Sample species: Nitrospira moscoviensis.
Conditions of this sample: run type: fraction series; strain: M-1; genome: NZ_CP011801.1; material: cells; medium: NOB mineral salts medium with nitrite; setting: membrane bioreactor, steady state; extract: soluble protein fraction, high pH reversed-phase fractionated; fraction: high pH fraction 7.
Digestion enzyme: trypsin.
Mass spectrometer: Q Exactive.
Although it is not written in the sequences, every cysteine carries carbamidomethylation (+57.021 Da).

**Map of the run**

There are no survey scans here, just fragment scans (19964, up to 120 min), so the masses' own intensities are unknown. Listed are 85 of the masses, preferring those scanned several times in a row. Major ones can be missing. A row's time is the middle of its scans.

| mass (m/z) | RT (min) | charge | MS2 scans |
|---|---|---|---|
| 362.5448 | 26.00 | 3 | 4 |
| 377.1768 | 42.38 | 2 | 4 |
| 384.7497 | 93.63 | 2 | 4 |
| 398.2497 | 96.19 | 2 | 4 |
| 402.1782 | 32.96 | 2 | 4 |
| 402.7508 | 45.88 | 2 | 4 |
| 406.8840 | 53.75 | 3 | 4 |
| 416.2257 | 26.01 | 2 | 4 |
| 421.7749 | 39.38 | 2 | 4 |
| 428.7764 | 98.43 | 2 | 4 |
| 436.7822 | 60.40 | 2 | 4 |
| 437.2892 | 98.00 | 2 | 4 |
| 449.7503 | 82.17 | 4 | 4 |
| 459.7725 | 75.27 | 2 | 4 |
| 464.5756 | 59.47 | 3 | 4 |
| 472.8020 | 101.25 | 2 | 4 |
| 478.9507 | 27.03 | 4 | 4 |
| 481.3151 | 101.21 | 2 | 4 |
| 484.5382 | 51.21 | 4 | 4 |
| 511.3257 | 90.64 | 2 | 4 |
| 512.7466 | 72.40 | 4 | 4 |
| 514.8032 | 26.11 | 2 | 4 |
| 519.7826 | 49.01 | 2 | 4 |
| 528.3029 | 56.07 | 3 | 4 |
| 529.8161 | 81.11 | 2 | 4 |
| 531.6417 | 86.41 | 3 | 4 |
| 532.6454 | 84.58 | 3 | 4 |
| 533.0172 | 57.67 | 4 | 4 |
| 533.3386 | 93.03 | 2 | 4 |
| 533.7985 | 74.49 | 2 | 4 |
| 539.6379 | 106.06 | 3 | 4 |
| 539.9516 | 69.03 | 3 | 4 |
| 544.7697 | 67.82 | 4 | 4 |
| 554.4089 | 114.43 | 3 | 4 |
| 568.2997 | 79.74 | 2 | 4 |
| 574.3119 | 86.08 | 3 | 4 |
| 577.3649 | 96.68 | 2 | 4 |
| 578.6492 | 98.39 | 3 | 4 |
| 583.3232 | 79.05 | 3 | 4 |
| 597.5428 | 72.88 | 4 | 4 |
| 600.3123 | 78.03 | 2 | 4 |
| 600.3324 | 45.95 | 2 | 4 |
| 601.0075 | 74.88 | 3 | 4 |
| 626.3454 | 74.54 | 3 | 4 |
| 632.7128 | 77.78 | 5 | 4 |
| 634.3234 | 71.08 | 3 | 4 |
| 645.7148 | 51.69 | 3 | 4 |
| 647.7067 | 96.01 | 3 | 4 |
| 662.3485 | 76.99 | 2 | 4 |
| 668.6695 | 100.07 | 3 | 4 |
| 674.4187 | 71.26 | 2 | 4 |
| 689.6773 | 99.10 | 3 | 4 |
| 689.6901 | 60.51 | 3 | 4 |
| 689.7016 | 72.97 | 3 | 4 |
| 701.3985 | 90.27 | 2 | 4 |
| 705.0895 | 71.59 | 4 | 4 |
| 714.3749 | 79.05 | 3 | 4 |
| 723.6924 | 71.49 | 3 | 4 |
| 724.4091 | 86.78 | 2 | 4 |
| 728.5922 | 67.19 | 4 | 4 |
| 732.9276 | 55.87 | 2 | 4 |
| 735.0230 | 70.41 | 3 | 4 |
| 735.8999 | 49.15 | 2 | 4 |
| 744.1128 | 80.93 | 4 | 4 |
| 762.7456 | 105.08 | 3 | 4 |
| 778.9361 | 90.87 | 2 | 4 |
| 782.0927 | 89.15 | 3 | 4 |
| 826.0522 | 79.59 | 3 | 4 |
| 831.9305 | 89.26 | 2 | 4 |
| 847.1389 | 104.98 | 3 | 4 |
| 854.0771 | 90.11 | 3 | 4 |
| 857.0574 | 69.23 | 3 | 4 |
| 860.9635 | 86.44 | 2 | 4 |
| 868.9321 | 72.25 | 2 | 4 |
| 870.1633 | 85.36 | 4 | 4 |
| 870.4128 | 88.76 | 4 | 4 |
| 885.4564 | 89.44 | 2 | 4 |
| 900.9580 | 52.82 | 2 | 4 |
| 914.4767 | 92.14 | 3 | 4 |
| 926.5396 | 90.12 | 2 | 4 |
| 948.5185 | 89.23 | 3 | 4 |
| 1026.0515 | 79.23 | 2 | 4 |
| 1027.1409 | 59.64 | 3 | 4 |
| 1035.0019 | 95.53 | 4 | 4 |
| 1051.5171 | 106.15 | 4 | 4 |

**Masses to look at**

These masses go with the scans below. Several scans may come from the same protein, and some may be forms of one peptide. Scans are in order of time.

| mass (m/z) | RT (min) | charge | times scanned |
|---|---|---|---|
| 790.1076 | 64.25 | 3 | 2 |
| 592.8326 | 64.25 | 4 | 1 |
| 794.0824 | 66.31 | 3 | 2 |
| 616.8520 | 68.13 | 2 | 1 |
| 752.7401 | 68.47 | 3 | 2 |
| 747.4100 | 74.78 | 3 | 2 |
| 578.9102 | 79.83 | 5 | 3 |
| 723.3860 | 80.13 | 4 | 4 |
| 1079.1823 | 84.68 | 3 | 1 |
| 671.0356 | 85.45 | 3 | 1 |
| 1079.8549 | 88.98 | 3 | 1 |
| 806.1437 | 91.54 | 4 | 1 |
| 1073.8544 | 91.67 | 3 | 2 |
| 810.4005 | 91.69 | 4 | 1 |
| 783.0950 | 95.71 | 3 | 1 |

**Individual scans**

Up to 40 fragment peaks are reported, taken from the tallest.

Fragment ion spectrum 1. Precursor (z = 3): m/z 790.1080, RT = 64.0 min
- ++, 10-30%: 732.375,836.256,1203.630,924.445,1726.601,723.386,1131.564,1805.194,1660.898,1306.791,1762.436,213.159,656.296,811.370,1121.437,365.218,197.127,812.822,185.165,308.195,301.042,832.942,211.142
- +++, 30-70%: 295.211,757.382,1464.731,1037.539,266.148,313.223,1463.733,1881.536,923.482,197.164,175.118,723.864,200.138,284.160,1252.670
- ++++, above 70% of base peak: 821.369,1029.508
Candidates:
1. KAIPLPVSVPVHTPLMQQAADR | good
Source protein: Malonyl CoA-acyl carrier protein transacylase (fabD, A0A0K2G8B4)
Assigned peaks: 175.118 y1 | 1029.508 y9 | 1463.733 y13 | 732.375 y13 2+ | 923.482 y17 2+ | 200.138 b2 | 313.223 b3 | 723.864 y13-NH3 2+ | 295.211 b3-H2O | 197.127 b4-NH3 2+ | 266.148 int. PVS-H2O | 284.160 int. PVS | 308.195 int. PLP | 1464.731 y13 13C

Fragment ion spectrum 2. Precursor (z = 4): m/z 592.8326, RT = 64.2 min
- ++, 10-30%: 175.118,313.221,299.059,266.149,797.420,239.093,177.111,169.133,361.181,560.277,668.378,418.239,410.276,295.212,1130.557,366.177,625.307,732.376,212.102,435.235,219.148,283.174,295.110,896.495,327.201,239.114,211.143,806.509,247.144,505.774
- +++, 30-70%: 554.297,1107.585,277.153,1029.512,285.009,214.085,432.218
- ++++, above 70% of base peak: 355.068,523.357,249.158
The same neutral mass as scan 1, at another charge and at about the same time. The peaks in common include scan 1's b3, y1, y9 and y13 2+.
Candidates:
1. KAIPLPVSVPVHTPLMQQAADR | firm
Source protein: Malonyl CoA-acyl carrier protein transacylase (fabD, A0A0K2G8B4)
Assigned peaks: 175.118 y1 | 361.181 y3 | 432.218 y4 | 560.277 y5 | 1029.512 y9 | 1130.557 y10 | 732.376 y13 2+ | 313.221 b3 | 410.276 b4 | 523.357 b5 | 806.509 b8 | 625.307 y11-H2O 2+ | 295.212 b3-H2O | 435.235 int. PVHT

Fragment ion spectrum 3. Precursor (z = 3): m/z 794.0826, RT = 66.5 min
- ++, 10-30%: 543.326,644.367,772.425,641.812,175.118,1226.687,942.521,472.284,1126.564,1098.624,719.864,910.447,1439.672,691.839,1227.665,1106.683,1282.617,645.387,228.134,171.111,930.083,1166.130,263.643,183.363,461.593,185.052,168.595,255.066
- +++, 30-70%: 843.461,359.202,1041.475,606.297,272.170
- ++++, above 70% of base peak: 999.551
Candidates:
1. RPPQTGSEGMIGAVGVAQTALSPR | firm
Source protein: Membrane-bound serine protease (NITMOv2_0376, A0A0K2G882)
Assigned peaks: 175.118 y1 | 272.170 y2 | 359.202 y3 | 472.284 y4 | 543.326 y5 | 644.367 y6 | 772.425 y7 | 843.461 y8 | 942.521 y9 | 999.551 y10 | 1098.624 y11 | 1226.687 y13 | 910.447 b9 | 1041.475 b10 | 606.297 b12 2+ | 1282.617 b13 | 641.812 b13 2+ | 719.864 b15 2+ | 228.134 y4-NH3 2+ | 171.111 int. IG

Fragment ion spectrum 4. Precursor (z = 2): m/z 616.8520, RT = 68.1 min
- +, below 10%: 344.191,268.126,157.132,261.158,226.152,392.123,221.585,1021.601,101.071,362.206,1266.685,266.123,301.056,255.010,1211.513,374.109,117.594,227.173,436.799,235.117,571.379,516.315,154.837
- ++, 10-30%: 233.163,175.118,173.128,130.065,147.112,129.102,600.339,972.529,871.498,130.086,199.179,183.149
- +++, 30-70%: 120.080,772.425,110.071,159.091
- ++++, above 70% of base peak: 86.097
Candidates:
1. FLTVGGAALLDR | good
Source protein: Probable molybdenum cofactor guanylyltransferase (mobA, A0A0K2GGG3)
Assigned peaks: 175.118 y1 | 516.315 y4 | 772.425 y8 | 871.498 y9 | 972.529 y10 | 261.158 b2 | 362.206 b3 | 344.191 b3-H2O | 233.163 a2 | 199.179 int. LL-CO | 227.173 int. LL | 86.097 Imm-L/I | 120.080 Imm-F

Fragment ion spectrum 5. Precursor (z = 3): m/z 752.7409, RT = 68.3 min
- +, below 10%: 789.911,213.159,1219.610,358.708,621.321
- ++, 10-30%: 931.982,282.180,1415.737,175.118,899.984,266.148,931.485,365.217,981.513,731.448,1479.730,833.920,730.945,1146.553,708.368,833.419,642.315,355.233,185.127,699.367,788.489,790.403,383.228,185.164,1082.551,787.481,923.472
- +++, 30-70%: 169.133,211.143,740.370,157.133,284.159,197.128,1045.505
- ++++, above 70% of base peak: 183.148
Candidates:
1. AIPLPVSVPVHTPLM[+15.9949]QQAADR | firm
Source protein: Malonyl CoA-acyl carrier protein transacylase (fabD, A0A0K2G8B4)
Assigned peaks: 175.118 y1 | 1045.505 y9 | 1146.553 y10 | 642.315 y11 2+ | 1479.730 y13 | 740.370 y13 2+ | 789.911 y14 2+ | 833.419 y15 2+ | 931.485 y17 2+ | 185.127 b2 | 282.180 b3 | 981.513 y9-CH4SO | 1082.551 y10-CH4SO | 1219.610 y11-CH4SO | 1415.737 y13-CH4SO | 708.368 y13-CH4SO 2+ | 157.133 a2 | 266.148 int. PVS-H2O | 284.159 int. PVS | 383.228 int. PVSV | 833.920 y15 2+ 13C | 931.982 y17 2+ 13C

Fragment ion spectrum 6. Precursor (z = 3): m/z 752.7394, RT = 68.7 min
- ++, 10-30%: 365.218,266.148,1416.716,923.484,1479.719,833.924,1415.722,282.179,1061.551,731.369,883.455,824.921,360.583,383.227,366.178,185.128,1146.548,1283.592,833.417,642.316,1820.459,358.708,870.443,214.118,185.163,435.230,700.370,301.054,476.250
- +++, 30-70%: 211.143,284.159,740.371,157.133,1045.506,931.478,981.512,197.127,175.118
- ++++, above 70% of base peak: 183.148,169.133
The same precursor as scan 5 and at about the same time. Shared peaks include that scan's y1, y9, y10, y11 2+, y13, y13 2+, y15 2+ and y17 2+.
Candidates:
1. AIPLPVSVPVHTPLM[+15.9949]QQAADR | good
Source protein: Malonyl CoA-acyl carrier protein transacylase (fabD, A0A0K2G8B4)
Assigned peaks: 175.118 y1 | 1045.506 y9 | 1146.548 y10 | 642.316 y11 2+ | 1479.719 y13 | 740.371 y13 2+ | 833.417 y15 2+ | 931.478 y17 2+ | 185.128 b2 | 282.179 b3 | 981.512 y9-CH4SO | 1415.722 y13-CH4SO | 731.369 y13-H2O 2+ | 157.133 a2 | 266.148 int. PVS-H2O | 284.159 int. PVS | 383.227 int. PVSV | 435.230 int. PVHT | 833.924 y15 2+ 13C | 1416.716 y13-CH4SO 13C

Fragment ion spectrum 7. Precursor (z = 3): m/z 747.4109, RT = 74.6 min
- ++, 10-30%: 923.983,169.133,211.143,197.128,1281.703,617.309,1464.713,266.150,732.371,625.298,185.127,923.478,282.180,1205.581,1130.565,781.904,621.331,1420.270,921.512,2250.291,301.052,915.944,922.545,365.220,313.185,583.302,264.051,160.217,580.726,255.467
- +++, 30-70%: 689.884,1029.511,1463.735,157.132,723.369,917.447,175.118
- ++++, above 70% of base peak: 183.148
Compared with scan 6, this peptide measures about 15.99 Da lighter. Shared peaks include that scan's b2, b3 and y1. Shifted by that mass, divided by the ion's charge: that scan's y9 to 1029.511, y10 to 1130.565, y13 to 1463.735, y13 2+ to 732.371, y17 2+ to 923.478.
Candidates:
1. AIPLPVSVPVHTPLMQQAADR | good
Source protein: Malonyl CoA-acyl carrier protein transacylase (fabD, A0A0K2G8B4)
Assigned peaks: 175.118 y1 | 1029.511 y9 | 1130.565 y10 | 1463.735 y13 | 732.371 y13 2+ | 781.904 y14 2+ | 923.478 y17 2+ | 185.127 b2 | 282.180 b3 | 723.369 y13-H2O 2+ | 157.132 a2 | 923.983 y17 2+ 13C

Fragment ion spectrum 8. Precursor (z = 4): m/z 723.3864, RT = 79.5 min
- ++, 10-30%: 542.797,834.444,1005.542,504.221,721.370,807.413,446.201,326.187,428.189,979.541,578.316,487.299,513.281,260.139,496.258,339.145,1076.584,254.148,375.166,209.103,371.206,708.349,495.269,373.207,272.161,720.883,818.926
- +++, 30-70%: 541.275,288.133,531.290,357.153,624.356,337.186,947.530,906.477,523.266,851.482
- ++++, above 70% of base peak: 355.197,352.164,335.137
Candidates:
1. GGVEHAAVLLHAVGEVGESVQQVHNVVR | good
Source protein: DUF948 domain-containing protein (NITMOv2_3431, A0A0K2GFT8)
Assigned peaks: 487.299 y4 | 624.356 y5 | 851.482 y7 | 979.541 y8 | 818.926 y15 2+ | 834.444 b9 | 947.530 b10 | 542.797 b11 2+ | 578.316 b12 2+ | 720.883 b15 2+ | 531.290 y9-NH3 2+ | 1076.584 y20-H2O 2+

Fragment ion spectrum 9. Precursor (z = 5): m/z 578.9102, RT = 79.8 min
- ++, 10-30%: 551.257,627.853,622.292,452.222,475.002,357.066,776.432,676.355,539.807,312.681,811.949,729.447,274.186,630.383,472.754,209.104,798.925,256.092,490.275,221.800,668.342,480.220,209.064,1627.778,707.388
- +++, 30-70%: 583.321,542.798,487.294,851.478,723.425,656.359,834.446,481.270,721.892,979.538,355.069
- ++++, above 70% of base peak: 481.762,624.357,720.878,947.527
Same neutral mass as scan 8, at another charge and at about the same time. Recurring here: scan 8's b9, b10, b11 2+, b15 2+, y4, y5, y7 and y8.
Candidates:
1. GGVEHAAVLLHAVGEVGESVQQVHNVVR | firm
Source protein: DUF948 domain-containing protein (NITMOv2_3431, A0A0K2GFT8)
Assigned peaks: 274.186 y2 | 487.294 y4 | 624.357 y5 | 312.681 y5 2+ | 723.425 y6 | 851.478 y7 | 979.538 y8 | 490.275 y8 2+ | 539.807 y9 2+ | 583.321 y10 2+ | 676.355 y12 2+ | 480.220 b5 | 551.257 b6 | 622.292 b7 | 834.446 b9 | 947.527 b10 | 542.798 b11 2+ | 627.853 b13 2+ | 656.359 b14 2+ | 720.878 b15 2+ | 798.925 b17 2+ | 481.762 y8-NH3 2+ | 452.222 a5 | 209.104 int. HA

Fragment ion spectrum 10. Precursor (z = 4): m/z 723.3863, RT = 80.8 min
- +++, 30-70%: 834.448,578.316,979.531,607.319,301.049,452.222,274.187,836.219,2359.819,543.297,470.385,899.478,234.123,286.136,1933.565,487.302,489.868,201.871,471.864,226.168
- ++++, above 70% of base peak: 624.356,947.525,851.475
Same precursor as scan 8. Recurring here: scan 8's b9, b10, b12 2+, y4, y5, y7 and y8.
Candidates:
1. GGVEHAAVLLHAVGEVGESVQQVHNVVR | good
Source protein: DUF948 domain-containing protein (NITMOv2_3431, A0A0K2GFT8)
Assigned peaks: 274.187 y2 | 487.302 y4 | 624.356 y5 | 851.475 y7 | 979.531 y8 | 834.448 b9 | 947.525 b10 | 578.316 b12 2+ | 607.319 y5-NH3

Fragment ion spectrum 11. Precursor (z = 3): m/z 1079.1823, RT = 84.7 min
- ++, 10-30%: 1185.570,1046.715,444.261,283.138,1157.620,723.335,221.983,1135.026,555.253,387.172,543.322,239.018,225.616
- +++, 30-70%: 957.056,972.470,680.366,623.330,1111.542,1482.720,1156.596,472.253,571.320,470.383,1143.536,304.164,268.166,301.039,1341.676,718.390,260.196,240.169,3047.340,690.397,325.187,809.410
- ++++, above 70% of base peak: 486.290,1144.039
Candidates:
1. MTPGIGFVFPGQGSQSVGM[+15.9949]GQALYEGHPELK | good
Source protein: Malonyl CoA-acyl carrier protein transacylase (fabD, A0A0K2G8B4)
Assigned peaks: 260.196 y2 | 486.290 y4 | 680.366 y6 | 809.410 y7 | 972.470 y8 | 1156.596 y10 | 1341.676 y12 | 1143.536 y22 2+ | 387.172 b4 | 1111.542 y22-CH4SO 2+ | 1135.026 y22-NH3 2+ | 268.166 int. PGI | 283.138 int. PGQ | 304.164 int. GFV | 325.187 int. PGIG | 472.253 int. PGIGF | 555.253 int. PGQGSQ | 571.320 int. PGIGFV | 1144.039 y22 2+ 13C

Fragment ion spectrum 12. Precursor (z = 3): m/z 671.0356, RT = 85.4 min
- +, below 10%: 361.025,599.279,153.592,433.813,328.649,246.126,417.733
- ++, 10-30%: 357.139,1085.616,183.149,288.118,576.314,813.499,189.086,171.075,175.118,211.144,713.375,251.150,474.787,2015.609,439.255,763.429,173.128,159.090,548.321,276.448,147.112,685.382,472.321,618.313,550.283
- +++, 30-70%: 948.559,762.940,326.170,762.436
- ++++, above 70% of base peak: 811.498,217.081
Candidates:
1. TDASLPIDLHHPLEALLR | good
Source protein: Ribonuclease BN (NITMOv2_1984, A0A0K2GBS7)
Assigned peaks: 175.118 y1 | 472.321 y4 | 811.498 y7 | 948.559 y8 | 474.787 y8 2+ | 1085.616 y9 | 762.436 y13 2+ | 217.081 b2 | 288.118 b3 | 357.139 b4-H2O | 189.086 a2 | 183.149 int. LP-CO | 211.144 int. LP | 251.150 int. LH | 326.170 int. PID | 439.255 int. LPID | 576.314 int. PIDLH | 762.940 y13 2+ 13C

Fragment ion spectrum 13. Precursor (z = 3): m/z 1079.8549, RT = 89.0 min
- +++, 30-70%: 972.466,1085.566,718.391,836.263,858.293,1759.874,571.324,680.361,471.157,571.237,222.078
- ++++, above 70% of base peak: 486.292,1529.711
Candidates:
1. M[+15.9949]TPGIGFVFPGQGSQSVGMGQALYEGHPELK picked at isotope +2 | tentative
Source protein: Malonyl CoA-acyl carrier protein transacylase (fabD, A0A0K2G8B4), if the peptide is right
Assigned peaks: 486.292 y4 | 680.361 y6 | 972.466 y8 | 1085.566 y9 | 1529.711 y14

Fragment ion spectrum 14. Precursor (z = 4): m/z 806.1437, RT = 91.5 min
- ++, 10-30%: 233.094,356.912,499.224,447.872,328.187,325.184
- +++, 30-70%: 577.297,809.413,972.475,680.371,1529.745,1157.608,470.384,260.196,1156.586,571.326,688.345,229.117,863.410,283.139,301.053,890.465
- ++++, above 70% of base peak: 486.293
Candidates:
1. MTPGIGFVFPGQGSQSVGMGQALYEGHPELK picked at isotope +2 | good
Source protein: Malonyl CoA-acyl carrier protein transacylase (fabD, A0A0K2G8B4)
Assigned peaks: 260.196 y2 | 486.293 y4 | 680.371 y6 | 809.413 y7 | 972.475 y8 | 1156.586 y10 | 1529.745 y14 | 233.094 b2 | 283.139 int. PGQ | 325.184 int. PGIG | 571.326 int. PGIGFV

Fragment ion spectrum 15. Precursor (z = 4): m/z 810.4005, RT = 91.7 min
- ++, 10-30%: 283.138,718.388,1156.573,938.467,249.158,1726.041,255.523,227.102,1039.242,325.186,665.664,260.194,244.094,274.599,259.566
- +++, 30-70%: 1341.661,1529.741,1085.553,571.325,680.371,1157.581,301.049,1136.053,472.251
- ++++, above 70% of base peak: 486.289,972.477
Candidates:
1. M[+15.9949]TPGIGFVFPGQGSQSVGMGQALYEGHPELK picked at isotope +3 | speculative
2. MTP[+15.9949]GIGFVFPGQGSQSVGMGQALYEGHPELK picked at isotope +3 | speculative
3. MTPGIGFVFP[+15.9949]GQGSQSVGMGQALYEGHPELK picked at isotope +3 | speculative
4. MTPGIGFVFPGQGSQSVGM[+15.9949]GQALYEGHPELK picked at isotope +3 | speculative
Source protein: Malonyl CoA-acyl carrier protein transacylase (fabD, A0A0K2G8B4), if the peptide is right
Assigned peaks (top candidate): 260.194 y2 | 486.289 y4 | 680.371 y6 | 972.477 y8 | 1085.553 y9 | 1156.573 y10 | 1341.661 y12 | 1529.741 y14 | 227.102 int. PE | 283.138 int. PGQ | 325.186 int. PGIG | 472.251 int. PGIGF | 1157.581 y10 13C

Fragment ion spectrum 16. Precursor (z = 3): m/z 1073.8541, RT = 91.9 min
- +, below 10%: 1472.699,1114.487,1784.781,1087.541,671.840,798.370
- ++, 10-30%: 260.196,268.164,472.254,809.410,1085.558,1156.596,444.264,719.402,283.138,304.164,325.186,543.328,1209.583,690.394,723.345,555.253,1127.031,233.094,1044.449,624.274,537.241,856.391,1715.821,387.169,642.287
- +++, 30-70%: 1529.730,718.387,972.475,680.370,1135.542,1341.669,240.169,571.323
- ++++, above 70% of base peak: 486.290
Against scan 11, the neutral mass is about 15.98 Da lighter. Recurring here: that scan's b4, y2, y4, y6, y7, y8, y10 and y12. Shifted by that mass, divided by the ion's charge: that scan's y22 2+ to 1135.542.
Candidates:
1. MTPGIGFVFPGQGSQSVGMGQALYEGHPELK | good
Source protein: Malonyl CoA-acyl carrier protein transacylase (fabD, A0A0K2G8B4)
Assigned peaks: 260.196 y2 | 486.290 y4 | 680.370 y6 | 809.410 y7 | 972.475 y8 | 1085.558 y9 | 1156.596 y10 | 1341.669 y12 | 1472.699 y13 | 1529.730 y14 | 1715.821 y16 | 1135.542 y22 2+ | 233.094 b2 | 387.169 b4 | 1127.031 y22-NH3 2+ | 268.164 int. PGI | 283.138 int. PGQ | 304.164 int. GFV | 325.186 int. PGIG | 472.254 int. PGIGF | 555.253 int. PGQGSQ | 571.323 int. PGIGFV

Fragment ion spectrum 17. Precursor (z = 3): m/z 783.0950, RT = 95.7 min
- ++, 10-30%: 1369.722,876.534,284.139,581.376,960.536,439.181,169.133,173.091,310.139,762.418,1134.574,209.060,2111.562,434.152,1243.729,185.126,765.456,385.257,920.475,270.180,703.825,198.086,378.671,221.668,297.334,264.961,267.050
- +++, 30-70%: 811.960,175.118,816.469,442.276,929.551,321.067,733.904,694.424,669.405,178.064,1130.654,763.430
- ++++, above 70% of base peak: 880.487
Candidates:
1. LRLPVDADPPDEVIFNLGPIR picked at isotope +1 | firm
Source protein: Uncharacterized protein (NITMOv2_1331, A0A0K2GA57)
Assigned peaks: 175.118 y1 | 385.257 y3 | 442.276 y4 | 669.405 y6 | 816.469 y7 | 929.551 y8 | 1369.722 y12 | 733.904 y13 2+ | 694.424 b6 | 765.456 b7 | 880.487 b8 | 310.139 int. DPP | 439.181 int. PPDE

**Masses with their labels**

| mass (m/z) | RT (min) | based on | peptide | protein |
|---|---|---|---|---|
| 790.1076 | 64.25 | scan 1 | KAIPLPVSVPVHTPLMQQAADR | fabD |
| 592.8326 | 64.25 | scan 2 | KAIPLPVSVPVHTPLMQQAADR | fabD |
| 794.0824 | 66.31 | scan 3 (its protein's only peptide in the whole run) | RPPQTGSEGMIGAVGVAQTALSPR | Membrane-bound serine protease (A0A0K2G882) (rests on one peptide) |
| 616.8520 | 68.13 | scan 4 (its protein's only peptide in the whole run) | FLTVGGAALLDR | mobA (rests on one peptide) |
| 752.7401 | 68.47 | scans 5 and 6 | AIPLPVSVPVHTPLM[+15.9949]QQAADR | fabD |
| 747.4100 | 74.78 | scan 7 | AIPLPVSVPVHTPLMQQAADR | fabD |
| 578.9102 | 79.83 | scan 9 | GGVEHAAVLLHAVGEVGESVQQVHNVVR | DUF948 domain-containing protein (A0A0K2GFT8) |
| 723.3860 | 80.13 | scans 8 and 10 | GGVEHAAVLLHAVGEVGESVQQVHNVVR | DUF948 domain-containing protein (A0A0K2GFT8) |
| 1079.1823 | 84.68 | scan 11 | MTPGIGFVFPGQGSQSVGM[+15.9949]GQALYEGHPELK | fabD |
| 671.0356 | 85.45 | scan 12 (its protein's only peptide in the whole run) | TDASLPIDLHHPLEALLR | Ribonuclease BN (A0A0K2GBS7) (rests on one peptide) |
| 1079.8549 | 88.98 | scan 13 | M[+15.9949]TPGIGFVFPGQGSQSVGMGQALYEGHPELK picked at isotope +2 (only a guess) | fabD, if the peptide is right |
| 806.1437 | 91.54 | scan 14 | MTPGIGFVFPGQGSQSVGMGQALYEGHPELK picked at isotope +2 | fabD |
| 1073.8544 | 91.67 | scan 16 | MTPGIGFVFPGQGSQSVGMGQALYEGHPELK | fabD |
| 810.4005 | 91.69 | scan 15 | M[+15.9949]TPGIGFVFPGQGSQSVGMGQALYEGHPELK picked at isotope +3 (only a guess) | fabD, if the peptide is right |
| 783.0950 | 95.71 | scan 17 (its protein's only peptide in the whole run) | LRLPVDADPPDEVIFNLGPIR picked at isotope +1 | Uncharacterized protein (A0A0K2GA57) (rests on one peptide) |

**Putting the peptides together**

- Scans 1, 2, 5, 6, 7, 11, 14 and 16: 3 peptides of Malonyl CoA-acyl carrier protein transacylase (fabD, A0A0K2G8B4). These scans cover residues 1-31 and 190-211 of its 316 residues. Scans 13 and 15 may belong here too.